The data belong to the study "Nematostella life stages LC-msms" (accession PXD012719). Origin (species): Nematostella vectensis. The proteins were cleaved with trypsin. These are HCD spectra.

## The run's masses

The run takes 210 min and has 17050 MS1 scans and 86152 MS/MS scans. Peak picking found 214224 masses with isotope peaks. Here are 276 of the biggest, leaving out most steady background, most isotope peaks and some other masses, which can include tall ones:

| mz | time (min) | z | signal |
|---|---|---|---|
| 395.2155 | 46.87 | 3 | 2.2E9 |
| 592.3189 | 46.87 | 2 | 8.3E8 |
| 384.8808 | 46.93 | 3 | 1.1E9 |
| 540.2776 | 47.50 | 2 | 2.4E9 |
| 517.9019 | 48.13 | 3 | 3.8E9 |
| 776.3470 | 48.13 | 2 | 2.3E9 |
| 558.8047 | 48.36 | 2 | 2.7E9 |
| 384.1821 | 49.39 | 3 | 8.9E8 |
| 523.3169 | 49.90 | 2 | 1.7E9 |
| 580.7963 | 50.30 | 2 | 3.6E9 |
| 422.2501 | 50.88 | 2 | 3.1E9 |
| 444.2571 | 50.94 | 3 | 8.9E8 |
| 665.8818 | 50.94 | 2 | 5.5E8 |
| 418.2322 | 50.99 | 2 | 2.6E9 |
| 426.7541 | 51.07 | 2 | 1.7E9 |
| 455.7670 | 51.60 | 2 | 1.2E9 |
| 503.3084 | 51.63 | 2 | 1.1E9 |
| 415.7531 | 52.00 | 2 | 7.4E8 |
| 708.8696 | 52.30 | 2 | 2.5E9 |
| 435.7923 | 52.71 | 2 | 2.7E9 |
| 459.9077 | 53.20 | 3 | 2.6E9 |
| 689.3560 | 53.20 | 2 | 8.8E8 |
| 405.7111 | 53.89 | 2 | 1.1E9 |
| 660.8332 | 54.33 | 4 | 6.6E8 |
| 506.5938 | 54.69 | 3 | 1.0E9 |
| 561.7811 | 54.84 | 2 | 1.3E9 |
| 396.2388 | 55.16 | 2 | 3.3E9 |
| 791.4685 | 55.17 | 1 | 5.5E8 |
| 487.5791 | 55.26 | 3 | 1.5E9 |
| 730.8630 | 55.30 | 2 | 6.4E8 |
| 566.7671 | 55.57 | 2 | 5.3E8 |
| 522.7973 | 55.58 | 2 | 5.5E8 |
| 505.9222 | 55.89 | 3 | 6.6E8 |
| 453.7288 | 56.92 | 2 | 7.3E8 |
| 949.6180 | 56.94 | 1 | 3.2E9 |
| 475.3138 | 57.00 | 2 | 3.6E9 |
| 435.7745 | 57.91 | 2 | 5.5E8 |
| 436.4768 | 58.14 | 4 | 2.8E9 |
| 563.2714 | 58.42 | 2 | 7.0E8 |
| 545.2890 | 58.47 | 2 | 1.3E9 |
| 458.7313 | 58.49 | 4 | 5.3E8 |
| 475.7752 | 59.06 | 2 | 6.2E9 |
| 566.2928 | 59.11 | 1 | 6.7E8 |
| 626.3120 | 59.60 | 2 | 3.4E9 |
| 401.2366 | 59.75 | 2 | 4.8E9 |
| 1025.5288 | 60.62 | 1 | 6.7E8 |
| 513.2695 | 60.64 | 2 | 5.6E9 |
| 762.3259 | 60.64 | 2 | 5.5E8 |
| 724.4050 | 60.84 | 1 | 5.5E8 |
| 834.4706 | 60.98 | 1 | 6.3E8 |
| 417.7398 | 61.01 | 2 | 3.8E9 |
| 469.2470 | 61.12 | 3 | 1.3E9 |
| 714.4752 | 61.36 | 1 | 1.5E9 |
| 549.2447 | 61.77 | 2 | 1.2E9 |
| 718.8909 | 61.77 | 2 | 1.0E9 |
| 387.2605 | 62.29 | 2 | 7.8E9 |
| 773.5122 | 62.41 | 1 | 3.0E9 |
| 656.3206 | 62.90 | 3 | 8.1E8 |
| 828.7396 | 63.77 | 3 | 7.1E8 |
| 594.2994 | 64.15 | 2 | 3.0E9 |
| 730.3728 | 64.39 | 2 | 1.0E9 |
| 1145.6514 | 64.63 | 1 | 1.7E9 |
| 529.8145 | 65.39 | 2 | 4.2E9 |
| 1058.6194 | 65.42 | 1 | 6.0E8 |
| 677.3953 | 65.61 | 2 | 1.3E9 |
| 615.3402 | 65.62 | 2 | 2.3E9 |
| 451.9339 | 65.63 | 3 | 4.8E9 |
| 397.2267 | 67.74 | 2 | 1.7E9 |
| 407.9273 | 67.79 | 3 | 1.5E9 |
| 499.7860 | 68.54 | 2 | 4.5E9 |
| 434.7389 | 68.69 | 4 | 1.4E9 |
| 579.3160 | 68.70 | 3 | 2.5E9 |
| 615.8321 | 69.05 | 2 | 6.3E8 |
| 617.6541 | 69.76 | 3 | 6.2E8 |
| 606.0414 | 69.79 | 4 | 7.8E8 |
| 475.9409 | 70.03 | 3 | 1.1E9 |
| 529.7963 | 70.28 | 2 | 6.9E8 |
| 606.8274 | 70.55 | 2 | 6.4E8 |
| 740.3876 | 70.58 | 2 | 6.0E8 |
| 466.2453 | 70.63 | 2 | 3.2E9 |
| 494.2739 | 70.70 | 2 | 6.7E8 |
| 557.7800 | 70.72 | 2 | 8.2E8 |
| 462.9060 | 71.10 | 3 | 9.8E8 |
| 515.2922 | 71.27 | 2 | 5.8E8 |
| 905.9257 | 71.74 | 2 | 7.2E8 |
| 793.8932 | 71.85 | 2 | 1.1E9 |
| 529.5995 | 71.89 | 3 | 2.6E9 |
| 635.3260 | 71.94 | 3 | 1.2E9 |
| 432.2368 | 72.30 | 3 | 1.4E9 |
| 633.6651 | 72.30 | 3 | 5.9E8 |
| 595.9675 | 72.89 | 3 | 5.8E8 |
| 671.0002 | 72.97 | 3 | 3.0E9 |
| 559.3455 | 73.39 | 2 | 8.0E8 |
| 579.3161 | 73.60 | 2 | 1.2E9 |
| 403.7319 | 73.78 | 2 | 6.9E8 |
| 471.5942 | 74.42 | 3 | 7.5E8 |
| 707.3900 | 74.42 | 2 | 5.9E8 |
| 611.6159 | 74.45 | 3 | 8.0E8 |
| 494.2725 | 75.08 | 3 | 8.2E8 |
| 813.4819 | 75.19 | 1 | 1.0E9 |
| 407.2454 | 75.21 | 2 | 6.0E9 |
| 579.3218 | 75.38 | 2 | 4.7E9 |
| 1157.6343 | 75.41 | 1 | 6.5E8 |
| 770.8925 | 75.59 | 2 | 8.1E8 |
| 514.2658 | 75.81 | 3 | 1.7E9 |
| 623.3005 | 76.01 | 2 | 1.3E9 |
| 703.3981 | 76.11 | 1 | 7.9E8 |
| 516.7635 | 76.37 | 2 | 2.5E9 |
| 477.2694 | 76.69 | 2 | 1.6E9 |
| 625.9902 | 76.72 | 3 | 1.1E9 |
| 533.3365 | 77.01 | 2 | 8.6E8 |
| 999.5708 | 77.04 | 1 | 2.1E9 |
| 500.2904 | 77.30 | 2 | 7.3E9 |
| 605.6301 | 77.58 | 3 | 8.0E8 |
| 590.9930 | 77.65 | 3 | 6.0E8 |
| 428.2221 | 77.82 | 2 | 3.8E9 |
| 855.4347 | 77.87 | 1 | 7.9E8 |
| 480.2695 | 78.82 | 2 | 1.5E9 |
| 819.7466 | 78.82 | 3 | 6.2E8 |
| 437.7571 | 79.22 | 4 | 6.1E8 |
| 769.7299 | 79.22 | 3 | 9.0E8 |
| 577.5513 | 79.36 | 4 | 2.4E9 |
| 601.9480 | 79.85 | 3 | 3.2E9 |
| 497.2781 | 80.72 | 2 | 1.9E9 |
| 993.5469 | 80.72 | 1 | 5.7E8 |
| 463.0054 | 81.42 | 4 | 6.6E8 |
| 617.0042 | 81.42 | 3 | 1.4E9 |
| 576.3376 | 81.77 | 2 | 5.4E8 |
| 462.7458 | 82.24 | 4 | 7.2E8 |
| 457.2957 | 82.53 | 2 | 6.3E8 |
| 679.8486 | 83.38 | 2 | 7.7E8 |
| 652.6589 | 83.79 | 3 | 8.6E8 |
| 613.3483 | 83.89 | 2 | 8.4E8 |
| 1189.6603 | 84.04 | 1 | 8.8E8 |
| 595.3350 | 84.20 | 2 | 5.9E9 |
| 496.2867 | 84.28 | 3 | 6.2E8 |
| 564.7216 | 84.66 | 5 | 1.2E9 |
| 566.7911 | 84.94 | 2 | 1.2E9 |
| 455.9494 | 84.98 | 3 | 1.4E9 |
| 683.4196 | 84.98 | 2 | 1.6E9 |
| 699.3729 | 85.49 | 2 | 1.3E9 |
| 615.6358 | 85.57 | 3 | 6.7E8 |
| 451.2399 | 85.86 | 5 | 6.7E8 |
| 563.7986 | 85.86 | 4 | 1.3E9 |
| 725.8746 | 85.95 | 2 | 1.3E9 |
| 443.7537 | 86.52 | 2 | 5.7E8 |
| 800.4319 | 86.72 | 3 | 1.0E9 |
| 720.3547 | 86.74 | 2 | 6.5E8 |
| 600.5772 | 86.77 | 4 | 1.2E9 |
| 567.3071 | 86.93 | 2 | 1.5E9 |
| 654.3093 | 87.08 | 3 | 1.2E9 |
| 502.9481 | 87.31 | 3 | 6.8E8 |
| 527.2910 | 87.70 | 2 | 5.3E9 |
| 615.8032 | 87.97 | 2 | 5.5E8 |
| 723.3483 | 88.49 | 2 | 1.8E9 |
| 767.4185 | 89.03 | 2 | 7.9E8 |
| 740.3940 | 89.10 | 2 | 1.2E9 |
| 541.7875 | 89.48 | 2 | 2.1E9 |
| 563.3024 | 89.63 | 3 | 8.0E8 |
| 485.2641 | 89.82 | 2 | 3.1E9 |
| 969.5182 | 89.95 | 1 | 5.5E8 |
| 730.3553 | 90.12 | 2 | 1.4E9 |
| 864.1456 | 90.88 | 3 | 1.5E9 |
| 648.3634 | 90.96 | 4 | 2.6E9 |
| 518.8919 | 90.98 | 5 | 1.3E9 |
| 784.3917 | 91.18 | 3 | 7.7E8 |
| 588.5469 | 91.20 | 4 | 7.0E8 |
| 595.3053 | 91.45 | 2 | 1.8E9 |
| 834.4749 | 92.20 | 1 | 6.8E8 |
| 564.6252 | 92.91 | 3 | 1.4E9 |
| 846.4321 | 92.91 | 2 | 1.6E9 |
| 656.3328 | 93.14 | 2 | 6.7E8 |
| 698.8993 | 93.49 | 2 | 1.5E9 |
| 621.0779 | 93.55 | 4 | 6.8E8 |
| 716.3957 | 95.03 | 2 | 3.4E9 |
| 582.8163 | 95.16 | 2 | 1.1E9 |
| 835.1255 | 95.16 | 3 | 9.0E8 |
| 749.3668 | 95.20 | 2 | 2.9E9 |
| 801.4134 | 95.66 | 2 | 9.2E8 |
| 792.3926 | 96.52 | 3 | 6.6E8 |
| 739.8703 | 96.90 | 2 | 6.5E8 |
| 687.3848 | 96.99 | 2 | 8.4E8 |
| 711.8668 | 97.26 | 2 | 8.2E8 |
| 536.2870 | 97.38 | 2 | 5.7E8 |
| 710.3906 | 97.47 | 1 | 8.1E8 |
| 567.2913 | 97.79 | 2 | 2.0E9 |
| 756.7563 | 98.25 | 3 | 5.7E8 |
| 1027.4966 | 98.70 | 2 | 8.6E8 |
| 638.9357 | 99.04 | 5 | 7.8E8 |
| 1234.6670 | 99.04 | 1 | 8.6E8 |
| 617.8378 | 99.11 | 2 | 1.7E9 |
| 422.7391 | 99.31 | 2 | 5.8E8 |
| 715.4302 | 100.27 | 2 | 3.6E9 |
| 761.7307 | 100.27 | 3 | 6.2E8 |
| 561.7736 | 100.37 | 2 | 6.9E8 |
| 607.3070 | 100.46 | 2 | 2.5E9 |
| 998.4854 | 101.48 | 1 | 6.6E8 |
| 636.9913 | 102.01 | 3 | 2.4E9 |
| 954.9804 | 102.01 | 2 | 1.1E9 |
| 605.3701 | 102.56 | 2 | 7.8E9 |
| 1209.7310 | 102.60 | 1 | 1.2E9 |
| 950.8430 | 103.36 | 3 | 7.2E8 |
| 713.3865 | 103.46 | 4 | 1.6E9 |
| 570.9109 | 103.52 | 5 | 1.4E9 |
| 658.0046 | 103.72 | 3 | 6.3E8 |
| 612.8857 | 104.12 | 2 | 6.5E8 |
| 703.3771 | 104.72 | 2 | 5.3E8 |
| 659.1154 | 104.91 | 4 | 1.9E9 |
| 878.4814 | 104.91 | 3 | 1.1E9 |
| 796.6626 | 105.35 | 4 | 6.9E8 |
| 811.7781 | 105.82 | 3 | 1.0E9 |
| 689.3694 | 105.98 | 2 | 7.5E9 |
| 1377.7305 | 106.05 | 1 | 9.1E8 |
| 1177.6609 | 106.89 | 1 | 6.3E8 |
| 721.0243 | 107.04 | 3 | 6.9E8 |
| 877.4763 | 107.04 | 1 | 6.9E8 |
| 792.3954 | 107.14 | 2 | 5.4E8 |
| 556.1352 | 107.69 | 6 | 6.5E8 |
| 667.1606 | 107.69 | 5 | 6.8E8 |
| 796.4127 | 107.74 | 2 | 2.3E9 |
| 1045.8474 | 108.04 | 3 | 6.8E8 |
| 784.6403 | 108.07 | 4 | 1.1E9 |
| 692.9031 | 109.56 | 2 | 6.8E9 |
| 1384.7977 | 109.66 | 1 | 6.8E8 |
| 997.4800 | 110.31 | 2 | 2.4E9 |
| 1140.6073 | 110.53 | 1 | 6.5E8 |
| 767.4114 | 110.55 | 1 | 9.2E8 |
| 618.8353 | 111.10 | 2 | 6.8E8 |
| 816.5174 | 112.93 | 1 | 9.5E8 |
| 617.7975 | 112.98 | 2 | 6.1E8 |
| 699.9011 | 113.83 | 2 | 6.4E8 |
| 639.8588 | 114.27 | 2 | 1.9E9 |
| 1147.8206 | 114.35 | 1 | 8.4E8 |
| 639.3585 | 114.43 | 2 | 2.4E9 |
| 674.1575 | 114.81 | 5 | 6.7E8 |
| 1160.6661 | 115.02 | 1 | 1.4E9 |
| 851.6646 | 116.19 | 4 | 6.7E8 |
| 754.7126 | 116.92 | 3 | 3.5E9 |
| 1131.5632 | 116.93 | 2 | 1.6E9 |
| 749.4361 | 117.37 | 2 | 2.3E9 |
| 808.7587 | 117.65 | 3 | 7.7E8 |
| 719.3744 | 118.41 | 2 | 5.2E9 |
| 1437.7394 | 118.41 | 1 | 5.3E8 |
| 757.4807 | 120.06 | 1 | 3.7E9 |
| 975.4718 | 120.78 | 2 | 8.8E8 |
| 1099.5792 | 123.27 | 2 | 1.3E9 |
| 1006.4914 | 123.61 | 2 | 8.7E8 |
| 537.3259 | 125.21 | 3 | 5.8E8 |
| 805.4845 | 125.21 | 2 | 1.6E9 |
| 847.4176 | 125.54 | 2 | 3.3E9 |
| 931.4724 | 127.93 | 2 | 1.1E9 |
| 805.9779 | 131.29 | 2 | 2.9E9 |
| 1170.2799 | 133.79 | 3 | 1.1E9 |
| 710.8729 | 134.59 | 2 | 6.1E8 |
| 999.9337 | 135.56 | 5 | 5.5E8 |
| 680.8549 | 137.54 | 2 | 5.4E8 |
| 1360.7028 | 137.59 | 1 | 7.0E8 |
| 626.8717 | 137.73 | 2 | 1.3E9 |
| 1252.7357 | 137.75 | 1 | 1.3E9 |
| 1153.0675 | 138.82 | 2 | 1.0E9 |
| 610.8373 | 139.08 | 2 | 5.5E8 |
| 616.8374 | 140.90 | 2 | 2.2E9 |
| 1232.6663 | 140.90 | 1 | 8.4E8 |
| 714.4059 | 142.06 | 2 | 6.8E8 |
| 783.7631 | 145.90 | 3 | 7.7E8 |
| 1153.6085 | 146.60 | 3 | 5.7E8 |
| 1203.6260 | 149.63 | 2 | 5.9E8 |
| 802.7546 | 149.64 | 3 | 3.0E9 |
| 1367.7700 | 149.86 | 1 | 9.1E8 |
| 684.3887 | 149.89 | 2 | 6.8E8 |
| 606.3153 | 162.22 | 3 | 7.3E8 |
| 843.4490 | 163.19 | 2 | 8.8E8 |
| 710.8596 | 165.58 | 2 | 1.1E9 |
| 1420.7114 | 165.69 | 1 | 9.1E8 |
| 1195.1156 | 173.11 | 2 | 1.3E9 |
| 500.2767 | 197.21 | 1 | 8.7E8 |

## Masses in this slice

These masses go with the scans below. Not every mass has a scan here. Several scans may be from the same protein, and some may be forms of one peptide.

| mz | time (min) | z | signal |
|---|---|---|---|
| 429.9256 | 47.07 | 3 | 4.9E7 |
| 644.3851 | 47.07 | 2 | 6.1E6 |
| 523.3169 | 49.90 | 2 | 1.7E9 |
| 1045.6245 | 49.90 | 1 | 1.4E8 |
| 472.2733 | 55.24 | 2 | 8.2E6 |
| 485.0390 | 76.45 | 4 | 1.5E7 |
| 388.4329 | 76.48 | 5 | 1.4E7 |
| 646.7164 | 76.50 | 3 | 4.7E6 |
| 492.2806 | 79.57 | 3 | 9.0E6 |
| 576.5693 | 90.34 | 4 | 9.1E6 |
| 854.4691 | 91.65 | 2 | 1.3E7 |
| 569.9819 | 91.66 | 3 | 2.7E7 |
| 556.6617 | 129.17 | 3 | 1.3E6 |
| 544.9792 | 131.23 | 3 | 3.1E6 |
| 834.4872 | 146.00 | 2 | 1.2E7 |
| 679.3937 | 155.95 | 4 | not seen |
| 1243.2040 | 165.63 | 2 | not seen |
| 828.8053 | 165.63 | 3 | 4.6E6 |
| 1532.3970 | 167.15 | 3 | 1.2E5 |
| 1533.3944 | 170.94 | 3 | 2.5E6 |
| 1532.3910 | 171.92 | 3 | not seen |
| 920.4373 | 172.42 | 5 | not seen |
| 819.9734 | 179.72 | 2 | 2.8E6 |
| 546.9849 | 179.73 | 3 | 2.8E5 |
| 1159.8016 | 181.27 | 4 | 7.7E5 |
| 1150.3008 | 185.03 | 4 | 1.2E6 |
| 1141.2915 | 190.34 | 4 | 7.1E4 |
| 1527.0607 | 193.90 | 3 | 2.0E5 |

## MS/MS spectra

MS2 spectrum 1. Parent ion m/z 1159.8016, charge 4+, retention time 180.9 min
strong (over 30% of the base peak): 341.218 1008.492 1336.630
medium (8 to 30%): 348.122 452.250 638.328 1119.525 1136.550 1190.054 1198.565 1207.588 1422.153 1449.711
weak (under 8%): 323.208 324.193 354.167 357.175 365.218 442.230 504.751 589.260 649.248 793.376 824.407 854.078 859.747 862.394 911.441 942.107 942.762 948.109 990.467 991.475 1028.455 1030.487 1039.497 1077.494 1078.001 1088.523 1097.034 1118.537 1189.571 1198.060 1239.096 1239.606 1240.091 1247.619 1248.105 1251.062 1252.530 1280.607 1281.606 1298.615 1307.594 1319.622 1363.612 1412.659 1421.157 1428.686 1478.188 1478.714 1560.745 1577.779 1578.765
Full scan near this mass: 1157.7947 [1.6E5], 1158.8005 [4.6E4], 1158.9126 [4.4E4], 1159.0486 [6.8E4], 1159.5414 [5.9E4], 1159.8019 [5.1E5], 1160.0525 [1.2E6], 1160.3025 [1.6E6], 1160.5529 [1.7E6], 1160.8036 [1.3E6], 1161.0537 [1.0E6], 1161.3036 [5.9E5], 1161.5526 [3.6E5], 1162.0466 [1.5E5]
ID: QLVPTMC(+57.02)GMPLNMHLISSMVSDVTM(+57.02)DLQIEAQPSWWSFAK
Estimated confidence: 10%
Lower-ranked matches: QLVPTMC(+57.02)GMPLNMH(+57.02)LISSMVSDVTMDLQIEAQPSWWSFAK (10%); QLVPTMC(+57.02)GMPLNMHLISSMVSD(+57.02)VTMDLQIEAQPSWWSFAK (5%); QLVPTMC(+57.02)GMPLNMHLISSMVSDVTMD(+57.02)LQIEAQPSWWSFAK (5%)
The fragments leave the site open.
Annotation (best match): b_3-H2O 323.208, b_3-NH3 324.193, b_3 341.218, internal DLQ 357.175, y_3 365.218, internal QIEA 442.230, y_4 452.250, y_8^2 504.751, y_5 638.328, y_6 824.407, y_7 911.441, y_8-NH3 991.475, y_8 1008.492, y_18-H2O^2 1088.523, y_9-H2O 1118.537, y_9-NH3 1119.525, y_9 1136.550, y_10-H2O 1189.571, y_20-NH3^2 1190.054, y_20^2 1198.565, y_10 1207.588, y_21-H2O^2 1239.096, y_21-H2O^2 iso1 1239.606, y_21^2 1248.105, y_11 1336.630, y_12 1449.711, y_13-NH3 1560.745, y_13 1577.779

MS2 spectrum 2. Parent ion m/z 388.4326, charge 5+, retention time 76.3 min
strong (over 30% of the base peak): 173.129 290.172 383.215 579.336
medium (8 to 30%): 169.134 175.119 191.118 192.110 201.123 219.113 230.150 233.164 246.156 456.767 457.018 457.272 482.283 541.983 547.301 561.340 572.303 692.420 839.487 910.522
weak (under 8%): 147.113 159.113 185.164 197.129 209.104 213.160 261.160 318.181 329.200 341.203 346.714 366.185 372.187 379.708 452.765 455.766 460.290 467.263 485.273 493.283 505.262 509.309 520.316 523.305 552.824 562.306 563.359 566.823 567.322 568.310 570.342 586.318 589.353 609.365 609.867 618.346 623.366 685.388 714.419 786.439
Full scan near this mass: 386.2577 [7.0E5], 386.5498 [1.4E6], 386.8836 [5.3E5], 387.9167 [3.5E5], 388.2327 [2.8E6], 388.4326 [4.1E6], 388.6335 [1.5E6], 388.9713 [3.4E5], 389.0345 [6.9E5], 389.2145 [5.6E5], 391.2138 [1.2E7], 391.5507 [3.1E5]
ID: ISIKQN(+0.98)ITKAFLPVHAR picked at isotope +1
Estimated confidence: 65%
Lower-ranked matches: ISIKQ(+0.98)NITKAFLPVHAR picked at isotope +1 (20%)
Annotation (best match): internal PV-CO 169.134, a_2 173.129, y_1 175.119, internal AF-CO 191.118, y_3^2 192.110, internal PV 197.129, b_2 201.123, internal HA 209.104, internal AF 219.113, internal TK 230.150, internal FL-CO 233.164, y_2 246.156, internal FL 261.160, y_5^2 290.172, y_6^2 346.714, y_3-NH3 366.185, internal KQN(+0.98) 372.187, y_3 383.215, y_8^2 455.766, internal KAFL 460.290, y_4 482.283, internal IKQN(+0.98) 485.273, y_14^3 541.983, y_5-NH3 562.306, y_10^2 570.342, y_5 579.336, b_11^2 623.366, b_6 685.388, y_6 692.420, y_7 839.487, y_8 910.522

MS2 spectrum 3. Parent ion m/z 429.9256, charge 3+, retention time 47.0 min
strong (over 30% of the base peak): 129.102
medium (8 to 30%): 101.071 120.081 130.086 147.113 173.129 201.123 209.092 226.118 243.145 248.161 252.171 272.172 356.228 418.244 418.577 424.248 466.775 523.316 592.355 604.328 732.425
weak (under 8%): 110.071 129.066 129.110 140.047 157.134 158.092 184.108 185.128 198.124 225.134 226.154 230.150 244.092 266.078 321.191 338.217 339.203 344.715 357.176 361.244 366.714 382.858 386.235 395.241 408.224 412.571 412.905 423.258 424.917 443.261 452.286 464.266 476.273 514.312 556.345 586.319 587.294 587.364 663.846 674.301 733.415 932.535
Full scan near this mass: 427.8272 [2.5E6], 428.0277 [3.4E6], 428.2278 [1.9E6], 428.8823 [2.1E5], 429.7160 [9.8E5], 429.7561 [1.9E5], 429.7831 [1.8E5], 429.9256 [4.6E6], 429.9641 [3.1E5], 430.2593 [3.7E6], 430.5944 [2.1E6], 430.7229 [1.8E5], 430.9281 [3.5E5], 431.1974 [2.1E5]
ID: NKISIKQN(+0.98)ITK
Estimated confidence: 98%
Annotation: imm. Q 101.071, y_1-H2O 129.102, y_1-NH3 130.086, y_1 147.113, internal IS-CO 173.129, internal IS 201.123, b_2-H2O 225.134, b_2-NH3 226.118, y_2-H2O 230.150, b_2 243.145, internal QN(+0.98) 244.092, y_2 248.161, b_3-H2O 338.217, b_3-NH3 339.203, b_3 356.228, internal QN(+0.98)I 357.176, y_3 361.244, y_6^2 366.714, y_7^2 423.258, precursor-NH3^3 424.248, b_4 443.261, b_8^2 464.266, y_8^2 466.775, y_4 476.273, y_9-H2O^2 514.312, y_9^2 523.316, b_5 556.345, y_5-H2O 586.319, y_10^2 587.364, y_5 604.328, y_6 732.425, y_8 932.535

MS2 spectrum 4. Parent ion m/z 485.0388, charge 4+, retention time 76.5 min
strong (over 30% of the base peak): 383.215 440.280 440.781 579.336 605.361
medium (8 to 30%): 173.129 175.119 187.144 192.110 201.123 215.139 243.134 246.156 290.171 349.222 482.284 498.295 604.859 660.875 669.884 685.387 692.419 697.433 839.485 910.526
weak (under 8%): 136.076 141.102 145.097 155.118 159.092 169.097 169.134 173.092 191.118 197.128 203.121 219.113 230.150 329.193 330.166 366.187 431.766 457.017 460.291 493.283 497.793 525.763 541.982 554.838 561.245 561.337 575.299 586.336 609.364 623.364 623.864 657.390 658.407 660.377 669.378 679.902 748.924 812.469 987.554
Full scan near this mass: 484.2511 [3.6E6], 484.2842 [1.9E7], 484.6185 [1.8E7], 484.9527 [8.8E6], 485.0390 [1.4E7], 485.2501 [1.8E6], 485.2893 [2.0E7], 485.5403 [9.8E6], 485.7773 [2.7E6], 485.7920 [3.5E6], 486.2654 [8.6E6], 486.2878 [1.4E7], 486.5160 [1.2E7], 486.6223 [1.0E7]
ID: ISIKQN(+0.98)ITKAFLPVHAR
Estimated confidence: 60%
Lower-ranked matches: ISIKQ(+0.98)NITKAFLPVHAR (35%)
The fragments leave the site open.
Annotation (best match): a_2 173.129, y_1 175.119, y_3^2 192.110, b_2 201.123, y_2 246.156, y_5^2 290.171, internal N(+0.98)IT 330.166, y_3-NH3 366.187, y_3 383.215, internal KAFL 460.291, y_4 482.284, y_14^3 541.982, y_10-H2O^2 561.337, y_5 579.336, b_11^2 623.364, b_11^2 iso1 623.864, a_6 657.390, b_12^2 679.902, b_6 685.387, y_6 692.419, y_14^2 812.469, y_7 839.485, y_8 910.526

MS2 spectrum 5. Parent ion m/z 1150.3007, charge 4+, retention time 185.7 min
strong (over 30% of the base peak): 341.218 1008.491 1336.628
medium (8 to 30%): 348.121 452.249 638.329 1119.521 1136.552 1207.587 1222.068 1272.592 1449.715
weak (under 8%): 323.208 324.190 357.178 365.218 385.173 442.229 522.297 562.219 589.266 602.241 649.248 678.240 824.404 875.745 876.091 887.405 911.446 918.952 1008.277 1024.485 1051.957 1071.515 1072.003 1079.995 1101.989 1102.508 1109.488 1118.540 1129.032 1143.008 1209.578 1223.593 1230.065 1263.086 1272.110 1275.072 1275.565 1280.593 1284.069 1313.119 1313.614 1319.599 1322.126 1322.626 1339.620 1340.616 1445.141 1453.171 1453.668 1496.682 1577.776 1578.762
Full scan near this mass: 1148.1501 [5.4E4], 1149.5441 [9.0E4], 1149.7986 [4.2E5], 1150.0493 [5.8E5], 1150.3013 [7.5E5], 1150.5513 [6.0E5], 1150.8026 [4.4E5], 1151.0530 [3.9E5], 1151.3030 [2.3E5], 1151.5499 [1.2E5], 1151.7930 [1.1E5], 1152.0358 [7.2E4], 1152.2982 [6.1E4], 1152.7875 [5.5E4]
ID: QLVPTMC(+57.02)GMPLNMHLISSMVSDVTM(+15.99)DLQIEAQPSWWSFAK picked at isotope +3
Estimated confidence: 45%
Lower-ranked matches: QLVPTMC(+57.02)GMPLNMHLISSM(+15.99)VSDVTMDLQIEAQPSWWSFAK picked at isotope +3 (25%); QLVPTMC(+57.02)GM(+15.99)PLNMHLISSMVSDVTMDLQIEAQPSWWSFAK picked at isotope +3 (5%)
The fragments leave the site open.
Annotation (best match): b_3-H2O 323.208, b_3-NH3 324.190, b_3 341.218, internal DLQ 357.178, y_3 365.218, internal QIEA 442.229, y_4 452.249, b_5-NH3 522.297, y_5 638.329, internal PTMC(+57.02)GM 678.240, y_6 824.404, b_8 887.405, y_7 911.446, b_16^2 918.952, y_8 1008.491, y_9-H2O 1118.540, y_9-NH3 1119.521, y_9 1136.552, y_10 1207.587, b_22^2 1222.068, b_23-NH3^2 1263.086, b_24-H2O^2 1313.119, b_24-NH3^2 1313.614, y_11-NH3 1319.599, b_24^2 1322.126, b_24^2 iso1 1322.626, y_11 1336.628, y_12 1449.715, y_13 1577.776

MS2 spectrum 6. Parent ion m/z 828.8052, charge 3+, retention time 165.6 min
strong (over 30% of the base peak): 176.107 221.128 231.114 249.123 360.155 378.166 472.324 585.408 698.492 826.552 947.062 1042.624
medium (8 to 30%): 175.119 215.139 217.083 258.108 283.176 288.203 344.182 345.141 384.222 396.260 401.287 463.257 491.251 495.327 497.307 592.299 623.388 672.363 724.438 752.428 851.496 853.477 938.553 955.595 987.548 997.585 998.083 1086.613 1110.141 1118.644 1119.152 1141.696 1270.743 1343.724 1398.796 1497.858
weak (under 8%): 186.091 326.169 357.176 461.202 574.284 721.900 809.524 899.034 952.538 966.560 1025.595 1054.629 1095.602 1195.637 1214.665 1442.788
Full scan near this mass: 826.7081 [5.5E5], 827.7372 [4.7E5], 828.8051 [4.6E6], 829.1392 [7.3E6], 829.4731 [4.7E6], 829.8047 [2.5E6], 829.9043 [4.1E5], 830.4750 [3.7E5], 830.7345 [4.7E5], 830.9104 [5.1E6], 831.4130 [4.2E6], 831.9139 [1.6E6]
ID: FTEITPK(+57.02)IVQEVSEQLIALLR
Estimated confidence: 70%
Annotation: y_1 175.119, internal IT 215.139, internal SE 217.083, a_2 221.128, b_2-H2O 231.114, b_2 249.123, internal QE 258.108, internal PK(+57.02) 283.176, y_2 288.203, internal TEI-H2O 326.169, internal TEI 344.182, internal SEQ 345.141, internal VQE 357.176, b_3-H2O 360.155, b_3 378.166, internal TPK(+57.02) 384.222, internal PK(+57.02)I 396.260, y_3 401.287, a_4 463.257, y_4 472.324, b_4 491.251, internal PK(+57.02)IV 495.327, internal ITPK(+57.02) 497.307, b_5-H2O 574.284, y_5 585.408, b_5 592.299, internal PK(+57.02)IVQ 623.388, b_11^2 672.363, y_6 698.492, b_12^2 721.900, internal PK(+57.02)IVQE 752.428, y_7-NH3 809.524, y_7 826.552, y_16^2 947.062, y_8 955.595, b_8 987.548, y_17^2 997.585, y_17^2 iso1 998.083, y_9-NH3 1025.595, y_9 1042.624, b_9 1086.613, y_19-NH3^2 1110.141, y_19^2 1118.644, y_19^2 iso1 1119.152, y_10 1141.696, y_11 1270.743, b_11 1343.724, y_12 1398.796, b_12 1442.788, y_13 1497.858

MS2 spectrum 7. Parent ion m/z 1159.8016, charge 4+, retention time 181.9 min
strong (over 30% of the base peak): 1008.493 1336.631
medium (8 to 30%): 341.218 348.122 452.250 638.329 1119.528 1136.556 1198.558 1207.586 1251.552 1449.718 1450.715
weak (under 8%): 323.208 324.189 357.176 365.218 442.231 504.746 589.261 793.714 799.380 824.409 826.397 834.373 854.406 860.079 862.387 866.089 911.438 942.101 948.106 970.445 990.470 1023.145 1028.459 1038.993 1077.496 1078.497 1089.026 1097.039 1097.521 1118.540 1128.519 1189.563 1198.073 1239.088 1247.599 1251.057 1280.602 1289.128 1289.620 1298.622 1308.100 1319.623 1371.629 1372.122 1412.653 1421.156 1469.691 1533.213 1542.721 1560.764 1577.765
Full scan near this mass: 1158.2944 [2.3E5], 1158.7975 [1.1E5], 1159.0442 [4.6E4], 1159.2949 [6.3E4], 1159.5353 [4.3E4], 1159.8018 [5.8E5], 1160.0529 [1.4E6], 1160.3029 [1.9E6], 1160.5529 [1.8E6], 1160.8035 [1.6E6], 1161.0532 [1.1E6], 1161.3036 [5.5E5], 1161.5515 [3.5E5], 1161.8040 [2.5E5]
ID: unassigned

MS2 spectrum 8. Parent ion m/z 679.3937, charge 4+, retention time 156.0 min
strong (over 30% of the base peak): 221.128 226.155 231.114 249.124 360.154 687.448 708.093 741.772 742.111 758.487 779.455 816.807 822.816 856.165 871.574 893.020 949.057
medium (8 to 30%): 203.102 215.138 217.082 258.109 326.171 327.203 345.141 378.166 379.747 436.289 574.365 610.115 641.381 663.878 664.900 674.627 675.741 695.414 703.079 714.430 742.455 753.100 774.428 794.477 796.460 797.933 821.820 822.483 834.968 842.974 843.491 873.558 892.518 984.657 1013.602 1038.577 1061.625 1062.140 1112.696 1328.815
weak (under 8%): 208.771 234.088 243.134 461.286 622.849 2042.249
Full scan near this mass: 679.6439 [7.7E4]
ID: FTEITPKIVQEVSEQLIALLRGTK picked at isotope +1
Estimated confidence: 99%
Annotation: internal IT 215.138, internal SE 217.082, a_2 221.128, internal PK 226.155, b_2-H2O 231.114, internal EI 243.134, b_2 249.124, internal QE 258.109, internal TPK 327.203, internal SEQ 345.141, b_3-H2O 360.154, b_3 378.166, y_7^2 379.747, y_8^2 436.289, y_4 461.286, y_5 574.365, y_12^2 664.900, y_18^3 675.741, y_6 687.448, y_19^3 708.093, y_13^2 714.430, y_20^3 741.772, y_20^3 iso1 742.111, y_7 758.487, y_22^3 822.483, y_22^3 iso1 822.816, y_15^2 842.974, y_23^3 856.165, y_8 871.574, y_16^2 892.518, y_16^2 iso1 893.020, y_17^2 949.057, y_9 984.657, y_19^2 1061.625

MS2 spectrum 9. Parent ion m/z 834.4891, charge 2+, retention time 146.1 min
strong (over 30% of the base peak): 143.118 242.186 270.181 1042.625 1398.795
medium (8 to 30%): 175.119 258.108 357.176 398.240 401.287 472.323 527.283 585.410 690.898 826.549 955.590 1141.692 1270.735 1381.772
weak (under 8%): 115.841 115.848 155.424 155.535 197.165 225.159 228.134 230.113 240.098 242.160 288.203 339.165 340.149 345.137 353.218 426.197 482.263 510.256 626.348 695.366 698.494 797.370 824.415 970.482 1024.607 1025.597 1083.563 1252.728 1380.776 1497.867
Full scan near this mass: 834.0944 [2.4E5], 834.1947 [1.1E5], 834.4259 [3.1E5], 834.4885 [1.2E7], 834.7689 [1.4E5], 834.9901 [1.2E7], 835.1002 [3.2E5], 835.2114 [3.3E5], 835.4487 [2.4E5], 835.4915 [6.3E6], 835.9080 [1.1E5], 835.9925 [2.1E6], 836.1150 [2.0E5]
ID: (+57.02)-IVQEVSEQLIALLR
Estimated confidence: 65%
Annotation: a_1 143.118, y_1 175.119, internal VQ 228.134, internal QE-CO 230.113, internal QE-H2O 240.098, a_2 242.186, internal QE 258.108, b_2 270.181, y_2 288.203, internal VQE-H2O 339.165, internal SEQ 345.137, internal VQE 357.176, b_3 398.240, y_3 401.287, y_4 472.323, b_4-NH3 510.256, b_4 527.283, y_5 585.410, b_5 626.348, y_12-H2O^2 690.898, b_6-H2O 695.366, y_6 698.494, b_7-H2O 824.415, y_7 826.549, y_8 955.590, b_8 970.482, y_9-H2O 1024.607, y_9-NH3 1025.597, y_9 1042.625, b_9 1083.563, y_10 1141.692, y_11-H2O 1252.728, y_11 1270.735, b_12 1380.776, y_12-NH3 1381.772, y_12 1398.795, y_13 1497.867

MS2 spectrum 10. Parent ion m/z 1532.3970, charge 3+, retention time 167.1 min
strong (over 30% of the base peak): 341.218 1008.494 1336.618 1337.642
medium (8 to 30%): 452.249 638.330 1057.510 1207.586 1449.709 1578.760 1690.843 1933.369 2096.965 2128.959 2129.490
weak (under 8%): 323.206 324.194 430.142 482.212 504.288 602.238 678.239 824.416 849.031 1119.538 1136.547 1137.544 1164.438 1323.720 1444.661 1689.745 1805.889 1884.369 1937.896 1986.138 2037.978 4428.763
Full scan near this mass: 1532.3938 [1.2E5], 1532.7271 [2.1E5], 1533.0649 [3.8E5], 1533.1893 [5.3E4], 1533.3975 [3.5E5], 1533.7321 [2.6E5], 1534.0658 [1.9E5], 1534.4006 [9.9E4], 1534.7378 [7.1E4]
ID: QLVPTMC(+57.02)GM(+15.99)PLNMHLISSMVSDVTMDLQIEAQPSWWSFAK
Estimated confidence: 25%
Lower-ranked matches: QLVPTM(+15.99)C(+57.02)GMPLNMHLISSMVSDVTMDLQIEAQPSWWSFAK (25%); QLVPTMC(+57.02)GMPLNMHLISSM(+15.99)VSDVTMDLQIEAQPSWWSFAK (20%); QLVPTMC(+57.02)GMPLNM(+15.99)HLISSMVSDVTMDLQIEAQPSWWSFAK (20%)
The fragments leave the site open.
Annotation (best match): b_3-H2O 323.206, b_3-NH3 324.194, b_3 341.218, y_4 452.249, y_5 638.330, y_6 824.416, y_8 1008.494, y_9-NH3 1119.538, y_9 1136.547, y_9 iso1 1137.544, y_10 1207.586, y_11 1336.618, b_26-NH3^2 1444.661, y_12 1449.709, y_14 1690.843, y_15 1805.889, y_17 2037.978

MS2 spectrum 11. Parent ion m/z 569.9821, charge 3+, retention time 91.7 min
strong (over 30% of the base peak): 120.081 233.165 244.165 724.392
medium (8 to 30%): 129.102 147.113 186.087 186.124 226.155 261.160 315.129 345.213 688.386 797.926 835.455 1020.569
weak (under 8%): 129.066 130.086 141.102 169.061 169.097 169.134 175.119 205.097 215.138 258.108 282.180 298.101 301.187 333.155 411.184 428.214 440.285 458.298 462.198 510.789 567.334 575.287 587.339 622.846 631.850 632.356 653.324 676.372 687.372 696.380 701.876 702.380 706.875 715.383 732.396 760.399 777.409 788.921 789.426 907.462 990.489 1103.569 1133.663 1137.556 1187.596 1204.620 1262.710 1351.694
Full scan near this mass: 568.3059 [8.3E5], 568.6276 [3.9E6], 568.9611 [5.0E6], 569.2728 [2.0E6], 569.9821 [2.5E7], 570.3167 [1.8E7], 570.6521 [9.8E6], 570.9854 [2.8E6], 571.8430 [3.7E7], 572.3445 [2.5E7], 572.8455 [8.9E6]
ID: LFGQELK(+57.02)FTEITPK
Estimated confidence: 75%
Annotation: imm. F 120.081, y_1-H2O 129.102, y_1-NH3 130.086, y_1 147.113, internal GQ 186.087, internal FG 205.097, internal IT 215.138, y_2-H2O 226.155, a_2 233.165, y_2 244.165, internal QE 258.108, b_2 261.160, internal GQE 315.129, internal FGQ 333.155, y_3 345.213, internal GQEL 428.214, y_4-H2O 440.285, y_4 458.298, internal FGQE 462.198, y_9^2 567.334, b_5 575.287, y_5 587.339, y_10-H2O^2 622.846, y_10^2 631.850, y_10^2 iso1 632.356, y_11-NH3^2 687.372, y_6 688.386, y_12-H2O^2 715.383, y_12^2 724.392, y_13-H2O^2 788.921, y_13-NH3^2 789.426, y_13^2 797.926, y_7 835.455, y_9 1133.663, y_10 1262.710

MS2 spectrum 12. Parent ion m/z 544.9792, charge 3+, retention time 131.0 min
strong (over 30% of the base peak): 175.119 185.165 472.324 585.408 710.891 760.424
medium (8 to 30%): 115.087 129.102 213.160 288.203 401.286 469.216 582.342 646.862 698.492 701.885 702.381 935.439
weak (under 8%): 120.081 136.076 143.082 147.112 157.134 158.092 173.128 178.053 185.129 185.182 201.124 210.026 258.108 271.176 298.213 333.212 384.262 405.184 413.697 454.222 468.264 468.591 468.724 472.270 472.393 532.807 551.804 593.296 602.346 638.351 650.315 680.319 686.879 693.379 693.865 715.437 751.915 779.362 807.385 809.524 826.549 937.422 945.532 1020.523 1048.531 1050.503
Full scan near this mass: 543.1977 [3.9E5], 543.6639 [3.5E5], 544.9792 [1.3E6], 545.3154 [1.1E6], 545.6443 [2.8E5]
ID: IVQEVSEQLIALLR plus a sodium ion in place of a proton (+21.982 Da), site not determined
Estimated confidence: 90%
Annotation: internal IA-CO 157.134, y_1-NH3 158.092, y_1 175.119, internal IA 185.129, a_2 185.165, b_2 213.160, internal QE 258.108, y_2-NH3 271.176, y_2 288.203, internal LIA 298.213, y_3-NH3 384.262, y_3 401.286, y_4 472.324, y_9^2 532.807, y_10^2 582.342, y_5 585.408, b_6-H2O 638.351, y_11^2 646.862, y_6 698.492, y_12-H2O^2 701.885, y_12-NH3^2 702.381, y_12^2 710.891, y_13-NH3^2 751.915, y_13^2 760.424, b_7 807.385, y_7-NH3 809.524, y_7 826.549, b_8 935.439, b_9 1048.531

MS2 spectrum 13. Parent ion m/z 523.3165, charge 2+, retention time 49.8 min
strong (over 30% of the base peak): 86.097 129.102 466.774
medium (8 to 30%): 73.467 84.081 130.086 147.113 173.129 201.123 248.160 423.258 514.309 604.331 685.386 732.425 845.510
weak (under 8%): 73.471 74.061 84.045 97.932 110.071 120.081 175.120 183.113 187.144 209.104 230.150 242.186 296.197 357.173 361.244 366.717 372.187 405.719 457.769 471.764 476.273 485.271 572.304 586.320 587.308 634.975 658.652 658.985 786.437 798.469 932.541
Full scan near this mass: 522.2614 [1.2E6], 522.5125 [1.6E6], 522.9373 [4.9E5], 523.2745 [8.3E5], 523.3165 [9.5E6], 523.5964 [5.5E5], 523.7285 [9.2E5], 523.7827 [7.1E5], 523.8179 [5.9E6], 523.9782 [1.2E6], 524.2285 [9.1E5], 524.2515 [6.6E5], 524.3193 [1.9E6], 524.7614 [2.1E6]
Relative to scan 3, this peptide measures about 242.14 Da lighter. The peaks in common include that scan's y_3, y_4, y_5, y_6, y_6^2, y_7^2, y_8 and y_8^2. Shifted by that mass: that scan's b_4 to 201.123 (b_2 here).
ID: ISIKQN(+0.98)ITK
Estimated confidence: 98%
Annotation: imm. T 74.061, imm. Q-NH3 84.045, imm. K-NH3 84.081, imm. L/I 86.097, y_1-H2O 129.102, y_1-NH3 130.086, y_1 147.113, a_2 173.129, b_2-H2O 183.113, b_2 201.123, y_2-H2O 230.150, internal IK 242.186, y_2 248.160, b_3-H2O 296.197, y_3 361.244, y_6^2 366.717, internal KQN(+0.98) 372.187, y_7^2 423.258, y_8-H2O^2 457.769, y_8^2 466.774, y_4 476.273, internal IKQN(+0.98) 485.271, precursor-H2O^2 514.309, y_5-H2O 586.320, y_5-NH3 587.308, y_5 604.331, b_6 685.386, y_6 732.425, b_7 798.469, y_7 845.510, y_8 932.541

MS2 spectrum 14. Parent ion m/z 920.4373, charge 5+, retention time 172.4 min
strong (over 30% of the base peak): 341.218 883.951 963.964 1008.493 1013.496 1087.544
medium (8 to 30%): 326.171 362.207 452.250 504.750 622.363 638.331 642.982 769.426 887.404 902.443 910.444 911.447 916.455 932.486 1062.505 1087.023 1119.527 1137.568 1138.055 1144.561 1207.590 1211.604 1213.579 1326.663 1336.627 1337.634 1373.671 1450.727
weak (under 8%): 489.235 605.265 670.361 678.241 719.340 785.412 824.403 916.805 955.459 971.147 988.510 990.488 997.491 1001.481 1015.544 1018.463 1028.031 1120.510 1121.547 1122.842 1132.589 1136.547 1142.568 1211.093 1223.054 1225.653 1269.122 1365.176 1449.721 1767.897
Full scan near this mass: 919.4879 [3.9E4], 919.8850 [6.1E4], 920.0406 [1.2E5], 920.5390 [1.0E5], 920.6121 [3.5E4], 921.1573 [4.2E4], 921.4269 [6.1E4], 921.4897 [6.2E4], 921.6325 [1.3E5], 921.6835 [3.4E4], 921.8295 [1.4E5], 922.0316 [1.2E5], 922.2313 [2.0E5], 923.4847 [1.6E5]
ID: QLVPTMC(+57.02)GMPLNMHLISSMVSDVTM(+15.99)DLQIEAQPSWWSFAK picked at isotope +3
Estimated confidence: 25%
Lower-ranked matches: QLVPTMC(+57.02)GMPLNM(+15.99)HLISSMVSDVTMDLQIEAQPSWWSFAK picked at isotope +3 (25%); QLVPTMC(+57.02)GMPLNMHLISSM(+15.99)VSDVTMDLQIEAQPSWWSFAK picked at isotope +3 (25%); QLVPTMC(+57.02)GMPLN(+0.98)MHLISSM(+15.99)VSDVTMDLQIEAQPSWWSFAK picked at isotope +2 (10%)
Annotation (best match): b_3 341.218, y_4 452.250, y_8^2 504.750, y_5 638.331, b_6 670.361, internal PTMC(+57.02)GM 678.241, y_6 824.403, b_8 887.404, b_16-NH3^2 910.444, y_7 911.447, y_8-H2O 990.488, b_18-NH3^2 997.491, y_8 1008.493, b_9 1018.463, b_19-H2O^2 1062.505, y_9-NH3 1119.527, y_9 1136.547, y_10 1207.590, b_22-NH3^2 1213.579, y_11 1336.627, y_11 iso1 1337.634, y_12 1449.721, y_12 iso1 1450.727

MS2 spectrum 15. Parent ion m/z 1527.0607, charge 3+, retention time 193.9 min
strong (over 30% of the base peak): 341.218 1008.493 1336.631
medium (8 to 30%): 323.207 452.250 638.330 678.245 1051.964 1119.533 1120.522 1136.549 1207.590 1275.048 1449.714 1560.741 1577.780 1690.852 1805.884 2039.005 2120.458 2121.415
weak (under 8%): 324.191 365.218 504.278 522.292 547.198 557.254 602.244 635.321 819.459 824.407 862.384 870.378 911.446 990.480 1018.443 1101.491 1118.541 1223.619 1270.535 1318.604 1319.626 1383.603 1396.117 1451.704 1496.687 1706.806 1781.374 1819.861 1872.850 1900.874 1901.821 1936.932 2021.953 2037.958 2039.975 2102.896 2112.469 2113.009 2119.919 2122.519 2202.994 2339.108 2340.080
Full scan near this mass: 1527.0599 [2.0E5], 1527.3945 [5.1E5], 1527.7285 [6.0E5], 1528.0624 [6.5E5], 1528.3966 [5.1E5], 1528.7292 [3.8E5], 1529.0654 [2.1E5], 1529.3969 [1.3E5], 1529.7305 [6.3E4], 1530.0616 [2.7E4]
ID: QLVPTMC(+57.02)GMPLNMHLISSMVSDVTMDLQIEAQPSWWSFAK
Estimated confidence: 90%
Annotation: b_3-H2O 323.207, b_3-NH3 324.191, b_3 341.218, y_3 365.218, y_4 452.250, b_5-NH3 522.292, internal PTMC(+57.02)G 547.198, internal PSWW 557.254, y_5 638.330, internal PTMC(+57.02)GM 678.245, y_6 824.407, b_8-NH3 870.378, y_7 911.446, y_8-H2O 990.480, y_8 1008.493, b_9 1018.443, y_9-H2O 1118.541, y_9-NH3 1119.533, y_9 1136.549, y_10 1207.590, y_11 1336.631, y_12 1449.714, y_13-NH3 1560.741, y_13 1577.780, y_14 1690.852, b_15-NH3 1706.806, y_31^2 1781.374, y_15 1805.884, b_16-NH3 1819.861, y_16 1936.932, y_17 2037.958, y_20 2339.108

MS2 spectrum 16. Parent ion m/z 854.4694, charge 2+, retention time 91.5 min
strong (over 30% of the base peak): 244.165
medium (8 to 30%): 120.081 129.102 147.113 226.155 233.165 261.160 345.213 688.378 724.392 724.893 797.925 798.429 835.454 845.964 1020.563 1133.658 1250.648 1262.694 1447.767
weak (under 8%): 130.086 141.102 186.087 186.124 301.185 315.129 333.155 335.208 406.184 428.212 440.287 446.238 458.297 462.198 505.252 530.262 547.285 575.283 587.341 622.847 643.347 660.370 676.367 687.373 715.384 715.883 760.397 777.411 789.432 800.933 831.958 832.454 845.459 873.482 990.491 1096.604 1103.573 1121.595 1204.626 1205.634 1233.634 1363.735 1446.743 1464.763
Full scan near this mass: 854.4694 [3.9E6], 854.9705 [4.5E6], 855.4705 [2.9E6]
ID: LFGQELK(+57.02)FTEITPK
Estimated confidence: 75%
Annotation: imm. F 120.081, y_1-H2O 129.102, y_1-NH3 130.086, y_1 147.113, internal GQ 186.087, y_2-H2O 226.155, a_2 233.165, y_2 244.165, b_2 261.160, internal GQE 315.129, internal FGQ 333.155, y_3 345.213, internal GQEL 428.212, y_4-H2O 440.287, b_4 446.238, y_4 458.297, internal FGQE 462.198, a_5 547.285, b_5 575.283, y_5 587.341, y_10-H2O^2 622.847, y_11-NH3^2 687.373, y_12-H2O^2 715.384, y_12-NH3^2 715.883, y_12^2 724.392, y_12^2 iso1 724.893, y_13^2 797.925, y_13^2 iso1 798.429, y_7 835.454, precursor-H2O^2 845.459, precursor-NH3^2 845.964, b_7 873.482, b_8 1020.563, b_9-H2O 1103.573, b_9 1121.595, y_9 1133.658, b_10 1250.648, y_10 1262.694, b_11 1363.735, b_12-H2O 1446.743, y_12 1447.767, b_12 1464.763

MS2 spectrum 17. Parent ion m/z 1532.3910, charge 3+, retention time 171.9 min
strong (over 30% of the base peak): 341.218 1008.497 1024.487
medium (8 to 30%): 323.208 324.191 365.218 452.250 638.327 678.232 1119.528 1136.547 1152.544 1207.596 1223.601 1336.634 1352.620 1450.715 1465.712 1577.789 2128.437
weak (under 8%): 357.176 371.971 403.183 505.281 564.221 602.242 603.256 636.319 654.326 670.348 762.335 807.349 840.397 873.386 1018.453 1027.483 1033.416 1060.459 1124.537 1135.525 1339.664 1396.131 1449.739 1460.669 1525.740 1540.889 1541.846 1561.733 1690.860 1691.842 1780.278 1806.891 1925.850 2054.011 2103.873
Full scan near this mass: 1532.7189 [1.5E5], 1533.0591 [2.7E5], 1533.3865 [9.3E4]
ID: QLVPTMC(+57.02)GMPLNMHLISSMVSDVTM(+15.99)DLQIEAQPSWWSFAK
Estimated confidence: 45%
Lower-ranked matches: QLVPTMC(+57.02)GMPLNMHLISSM(+15.99)VSDVTMDLQIEAQPSWWSFAK (25%); QLVPTMC(+57.02)GMPLNM(+15.99)HLISSMVSDVTMDLQIEAQPSWWSFAK (15%)
The fragments leave the site open.
Annotation (best match): b_3-H2O 323.208, b_3-NH3 324.191, b_3 341.218, internal DLQ 357.176, y_3 365.218, internal SDVT 403.183, y_4 452.250, y_5 638.327, b_6 670.348, y_8 1008.497, b_9 1018.453, y_17^2 1027.483, y_9-NH3 1119.528, y_9 1136.547, y_10 1207.596, y_11 1336.634, y_12 1449.739, y_27^2 1561.733, y_13 1577.789, y_14 1690.860

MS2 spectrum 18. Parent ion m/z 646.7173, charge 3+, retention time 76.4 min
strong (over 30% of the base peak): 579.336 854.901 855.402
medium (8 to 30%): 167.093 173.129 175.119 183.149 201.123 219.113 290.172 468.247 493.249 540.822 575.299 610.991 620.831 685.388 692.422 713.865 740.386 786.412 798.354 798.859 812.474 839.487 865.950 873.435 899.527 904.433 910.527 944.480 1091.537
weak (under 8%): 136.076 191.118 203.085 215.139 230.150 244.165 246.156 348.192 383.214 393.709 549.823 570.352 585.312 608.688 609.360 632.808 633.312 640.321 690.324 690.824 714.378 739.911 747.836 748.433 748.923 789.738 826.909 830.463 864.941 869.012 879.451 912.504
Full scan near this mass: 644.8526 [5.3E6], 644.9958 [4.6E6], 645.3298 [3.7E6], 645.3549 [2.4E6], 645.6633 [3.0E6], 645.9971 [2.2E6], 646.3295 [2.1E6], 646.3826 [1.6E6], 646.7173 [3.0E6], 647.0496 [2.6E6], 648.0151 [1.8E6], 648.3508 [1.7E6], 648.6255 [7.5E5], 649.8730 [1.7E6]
ID: ISIKQN(+0.98)ITKAFLPVHAR picked at isotope +1
Estimated confidence: 80%
Lower-ranked matches: ISIKQ(+0.98)NITKAFLPVHAR picked at isotope +1 (10%)
Annotation (best match): a_2 173.129, y_1 175.119, internal AF-CO 191.118, b_2 201.123, internal IT 215.139, internal AF 219.113, internal TK 230.150, y_2 246.156, y_5^2 290.172, y_3 383.214, b_10-H2O^2 540.822, y_5 579.336, y_16^3 608.688, b_6 685.388, y_6 692.422, y_13-NH3^2 739.911, y_14^2 812.474, y_7 839.487, y_15^2 869.012, b_8 899.527, y_8 910.527

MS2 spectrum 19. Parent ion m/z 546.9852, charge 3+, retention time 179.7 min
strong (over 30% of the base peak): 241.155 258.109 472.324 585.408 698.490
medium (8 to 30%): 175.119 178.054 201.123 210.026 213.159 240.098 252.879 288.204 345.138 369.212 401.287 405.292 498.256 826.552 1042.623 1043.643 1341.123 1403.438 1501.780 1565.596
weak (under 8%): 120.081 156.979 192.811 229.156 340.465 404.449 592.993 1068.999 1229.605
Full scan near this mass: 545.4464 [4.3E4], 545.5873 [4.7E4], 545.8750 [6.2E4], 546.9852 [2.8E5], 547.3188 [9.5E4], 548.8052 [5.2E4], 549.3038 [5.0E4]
Against scan 12, this peptide measures about 6.02 Da heavier. Recurring here: that scan's y_1, y_2, y_3, y_4, y_5, y_6 and y_7.
ID: (+27.99)-IVQEVSEQLIALLR
Estimated confidence: 85%
Annotation: y_1 175.119, a_2 213.159, internal QE-H2O 240.098, b_2 241.155, internal QE 258.109, y_2 288.204, internal SEQ 345.138, b_3 369.212, y_3 401.287, y_4 472.324, b_4 498.256, y_5 585.408, y_6 698.490, y_7 826.552, y_9 1042.623

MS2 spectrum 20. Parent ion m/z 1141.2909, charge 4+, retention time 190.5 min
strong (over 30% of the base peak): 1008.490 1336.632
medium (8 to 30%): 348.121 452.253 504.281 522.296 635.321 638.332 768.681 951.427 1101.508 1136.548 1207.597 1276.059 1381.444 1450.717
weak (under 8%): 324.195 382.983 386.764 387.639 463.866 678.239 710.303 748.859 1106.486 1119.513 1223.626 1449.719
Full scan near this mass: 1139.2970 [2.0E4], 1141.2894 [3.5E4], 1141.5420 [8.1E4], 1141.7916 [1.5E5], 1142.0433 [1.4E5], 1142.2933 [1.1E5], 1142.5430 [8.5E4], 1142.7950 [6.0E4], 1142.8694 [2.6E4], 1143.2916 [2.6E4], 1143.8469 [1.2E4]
Relative to scan 15, the neutral mass is about 17.03 Da lighter. The peaks in common include scan 15's y_4, y_5, y_8, y_9, y_10, y_11 and y_12. Moved by the same mass: scan 15's b_3 to 324.195.
ID: (-17.03)-QLVPTMC(+57.02)GMPLNMHLISSMVSDVTMDLQIEAQPSWWSFAK
Estimated confidence: 60%
Annotation: b_3 324.195, internal TMD 348.121, y_4 452.253, b_5-H2O 504.281, b_5 522.296, b_6-H2O 635.321, y_5 638.332, internal PTMC(+57.02)GM 678.239, y_8 1008.490, y_9-NH3 1119.513, y_9 1136.548, y_10 1207.597, y_11 1336.632, y_12 1449.719, y_12 iso1 1450.717

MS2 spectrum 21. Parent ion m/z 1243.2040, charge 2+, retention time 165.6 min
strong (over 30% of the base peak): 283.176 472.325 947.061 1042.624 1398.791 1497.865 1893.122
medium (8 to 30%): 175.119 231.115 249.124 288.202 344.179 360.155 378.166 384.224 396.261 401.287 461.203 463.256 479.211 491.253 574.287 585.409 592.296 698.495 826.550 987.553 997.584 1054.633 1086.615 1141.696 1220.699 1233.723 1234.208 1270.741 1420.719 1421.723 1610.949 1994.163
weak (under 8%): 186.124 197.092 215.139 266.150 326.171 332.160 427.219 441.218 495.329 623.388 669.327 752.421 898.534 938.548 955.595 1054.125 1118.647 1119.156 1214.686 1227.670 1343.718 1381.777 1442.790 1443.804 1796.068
Against scan 19, the neutral mass is about 846.46 Da heavier. Recurring here: that scan's y_1, y_2, y_3, y_4, y_5, y_6, y_7 and y_9.
ID: FTEITPK(+58.01)IVQEVSEQLIALLR
Estimated confidence: 75%
Annotation: y_1 175.119, internal IT 215.139, b_2-H2O 231.115, b_2 249.124, y_2 288.202, internal TEI-H2O 326.171, internal TEI 344.179, b_3-H2O 360.155, b_3 378.166, y_3 401.287, a_4 463.256, y_4 472.325, b_4 491.253, b_5-H2O 574.287, y_5 585.409, b_5 592.296, y_6 698.495, y_7 826.550, y_16-H2O^2 938.548, y_8 955.595, y_9 1042.624, y_18^2 1054.633, y_19^2 1119.156, y_10 1141.696, precursor-H2O^2 1234.208, y_11 1270.741, y_12-NH3 1381.777, y_12 1398.791, y_13 1497.865, y_14 1610.949

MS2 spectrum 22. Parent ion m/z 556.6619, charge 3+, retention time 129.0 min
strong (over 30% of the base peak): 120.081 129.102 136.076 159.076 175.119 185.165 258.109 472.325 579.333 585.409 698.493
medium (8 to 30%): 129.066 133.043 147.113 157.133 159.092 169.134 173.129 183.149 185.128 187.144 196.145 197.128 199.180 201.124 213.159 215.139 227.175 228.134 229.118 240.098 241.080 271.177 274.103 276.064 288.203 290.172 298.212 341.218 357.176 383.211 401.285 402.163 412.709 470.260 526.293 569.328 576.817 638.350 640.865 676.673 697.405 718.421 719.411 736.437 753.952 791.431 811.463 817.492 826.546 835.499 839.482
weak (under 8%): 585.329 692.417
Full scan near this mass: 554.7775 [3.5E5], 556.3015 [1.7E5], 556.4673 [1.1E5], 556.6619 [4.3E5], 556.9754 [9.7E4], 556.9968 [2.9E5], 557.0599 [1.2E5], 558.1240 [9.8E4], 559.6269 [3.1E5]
Against scan 19, the neutral mass is about 29.03 Da heavier. Recurring here: scan 19's y_1, y_2, y_3, y_4, y_5, y_6 and y_7.
ID: IVQEVSE(+57.02)QLIALLR
Estimated confidence: 75%
Annotation: y_1 175.119, a_2 185.165, b_2 213.159, y_2-NH3 271.177, y_2 288.203, internal LIA 298.212, b_3 341.218, internal VQE 357.176, y_3 401.285, internal SE(+57.02)Q 402.163, b_4 470.260, y_4 472.325, b_5 569.328, y_5 585.409, b_6-H2O 638.350, y_6 698.493, y_12-H2O^2 719.411, y_7 826.546

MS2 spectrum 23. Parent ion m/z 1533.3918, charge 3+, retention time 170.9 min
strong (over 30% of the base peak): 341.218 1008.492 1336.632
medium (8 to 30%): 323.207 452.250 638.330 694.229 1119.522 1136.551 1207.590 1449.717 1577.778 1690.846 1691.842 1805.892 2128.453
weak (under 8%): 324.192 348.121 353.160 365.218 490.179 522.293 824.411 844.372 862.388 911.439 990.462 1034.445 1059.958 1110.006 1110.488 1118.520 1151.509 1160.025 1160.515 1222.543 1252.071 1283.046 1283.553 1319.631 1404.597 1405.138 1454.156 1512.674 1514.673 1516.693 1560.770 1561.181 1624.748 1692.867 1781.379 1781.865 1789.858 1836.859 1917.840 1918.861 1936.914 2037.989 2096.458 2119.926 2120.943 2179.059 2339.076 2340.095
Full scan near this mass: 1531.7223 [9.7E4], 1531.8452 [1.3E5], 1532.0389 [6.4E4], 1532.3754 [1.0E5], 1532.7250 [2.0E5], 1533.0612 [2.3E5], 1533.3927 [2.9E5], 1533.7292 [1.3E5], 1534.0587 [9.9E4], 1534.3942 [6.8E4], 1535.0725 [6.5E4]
ID: QLVPTMC(+57.02)GM(+15.99)PLN(+0.98)MHLISSMVSDVTMDLQIEAQPSWWSFAK picked at isotope +2
Estimated confidence: 75%
Lower-ranked matches: QLVPTMC(+57.02)GM(+15.99)PLNMHLISSMVSDVTMDLQIEAQPSWWSFAK picked at isotope +3 (10%); QLVPTM(+15.99)C(+57.02)GMPLNMHLISSMVSDVTMDLQIEAQPSWWSFAK picked at isotope +3 (10%)
Annotation (best match): b_3-H2O 323.207, b_3-NH3 324.192, b_3 341.218, internal TMD 348.121, y_3 365.218, y_4 452.250, internal PTMC(+57.02) 490.179, b_5-NH3 522.293, y_5 638.330, y_6 824.411, b_15-NH3^2 862.388, y_7 911.439, y_8 1008.492, b_9 1034.445, y_9-NH3 1119.522, y_9 1136.551, y_10 1207.590, y_11 1336.632, y_12 1449.717, y_13 1577.778, y_14 1690.846, y_14 iso1 1691.842, y_31^2 1781.865, y_15 1805.892, b_16-NH3 1836.859, y_16 1936.914, y_17 2037.989, y_37^2 2128.453, y_20 2339.076, y_20 iso1 2340.095

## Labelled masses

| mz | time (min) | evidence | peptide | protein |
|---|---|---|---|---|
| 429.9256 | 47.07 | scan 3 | NKISIKQN(+0.98)ITK | Vitellogenin (A7S177) |
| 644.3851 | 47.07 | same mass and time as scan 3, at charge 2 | NKISIKQN(+0.98)ITK | Vitellogenin (A7S177) |
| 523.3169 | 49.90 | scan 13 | ISIKQN(+0.98)ITK | Vitellogenin (A7S177) |
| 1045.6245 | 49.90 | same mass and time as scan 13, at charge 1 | ISIKQN(+0.98)ITK | Vitellogenin (A7S177) |
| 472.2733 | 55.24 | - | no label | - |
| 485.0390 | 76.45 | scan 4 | ISIKQN(+0.98)ITKAFLPVHAR (site uncertain) | Vitellogenin (A7S177) |
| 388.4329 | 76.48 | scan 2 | ISIKQN(+0.98)ITKAFLPVHAR picked at isotope +1 (uncertain) | Vitellogenin (A7S177) |
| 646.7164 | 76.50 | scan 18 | ISIKQN(+0.98)ITKAFLPVHAR picked at isotope +1 (uncertain) | Vitellogenin (A7S177) |
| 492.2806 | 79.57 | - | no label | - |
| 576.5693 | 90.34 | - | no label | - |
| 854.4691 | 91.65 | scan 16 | LFGQELK(+57.02)FTEITPK (uncertain) | Vitellogenin (A7S177), if the peptide is right |
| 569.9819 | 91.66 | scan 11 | LFGQELK(+57.02)FTEITPK (uncertain) | Vitellogenin (A7S177), if the peptide is right |
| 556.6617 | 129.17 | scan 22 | IVQEVSE(+57.02)QLIALLR (uncertain) | Vitellogenin (A7S177), if the peptide is right |
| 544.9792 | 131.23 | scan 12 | IVQEVSEQLIALLR with a sodium ion in place of a proton (+21.982 Da) (unlocalised) | Vitellogenin (A7S177) |
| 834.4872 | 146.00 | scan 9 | (+57.02)-IVQEVSEQLIALLR (uncertain) | Vitellogenin (A7S177), if the peptide is right |
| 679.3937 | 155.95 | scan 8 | FTEITPKIVQEVSEQLIALLRGTK picked at isotope +1 | Vitellogenin (A7S177) |
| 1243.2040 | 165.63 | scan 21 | FTEITPK(+58.01)IVQEVSEQLIALLR (uncertain) | Vitellogenin (A7S177), if the peptide is right |
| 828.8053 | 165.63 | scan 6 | FTEITPK(+57.02)IVQEVSEQLIALLR (uncertain) | Vitellogenin (A7S177), if the peptide is right |
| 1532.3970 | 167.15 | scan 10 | QLVPTMC(+57.02)GM(+15.99)PLNMHLISSMVSDVTMDLQIEAQPSWWSFAK (site uncertain) | Vitellogenin (A7S177) |
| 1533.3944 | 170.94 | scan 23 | QLVPTMC(+57.02)GM(+15.99)PLN(+0.98)MHLISSMVSDVTMDLQIEAQPSWWSFAK picked at isotope +2 (modification uncertain) | Vitellogenin (A7S177) |
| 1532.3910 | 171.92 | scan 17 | QLVPTMC(+57.02)GMPLNMHLISSMVSDVTM(+15.99)DLQIEAQPSWWSFAK (site uncertain) | Vitellogenin (A7S177) |
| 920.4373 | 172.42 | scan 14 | QLVPTMC(+57.02)GMPLNMHLISSMVSDVTM(+15.99)DLQIEAQPSWWSFAK picked at isotope +3 (only a guess) | Vitellogenin (A7S177), if the peptide is right |
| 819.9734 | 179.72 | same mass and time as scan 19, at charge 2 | (+27.99)-IVQEVSEQLIALLR | Vitellogenin (A7S177) |
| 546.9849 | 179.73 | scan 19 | (+27.99)-IVQEVSEQLIALLR | Vitellogenin (A7S177) |
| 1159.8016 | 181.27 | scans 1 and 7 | QLVPTMC(+57.02)GMPLNMHLISSMVSDVTM(+57.02)DLQIEAQPSWWSFAK (only a guess) | Vitellogenin (A7S177), if the peptide is right |
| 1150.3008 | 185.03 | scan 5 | QLVPTMC(+57.02)GMPLNMHLISSMVSDVTM(+15.99)DLQIEAQPSWWSFAK picked at isotope +3 (only a guess) | Vitellogenin (A7S177), if the peptide is right |
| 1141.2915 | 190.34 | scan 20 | (-17.03)-QLVPTMC(+57.02)GMPLNMHLISSMVSDVTMDLQIEAQPSWWSFAK (uncertain) | Vitellogenin (A7S177), if the peptide is right |
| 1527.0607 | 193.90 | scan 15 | QLVPTMC(+57.02)GMPLNMHLISSMVSDVTMDLQIEAQPSWWSFAK | Vitellogenin (A7S177) |

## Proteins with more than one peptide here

- Scans 2, 3, 4, 8, 10, 12, 13, 15, 17, 18, 19 and 23: 6 peptides of Vitellogenin (NEMVEDRAFT_v1g205229, A7S177). These scans cover residues 852-875 and 890-948 of its 1488 residues. Scans 1, 5, 6, 9, 11, 14, 16, 20, 21 and 22 may belong here too.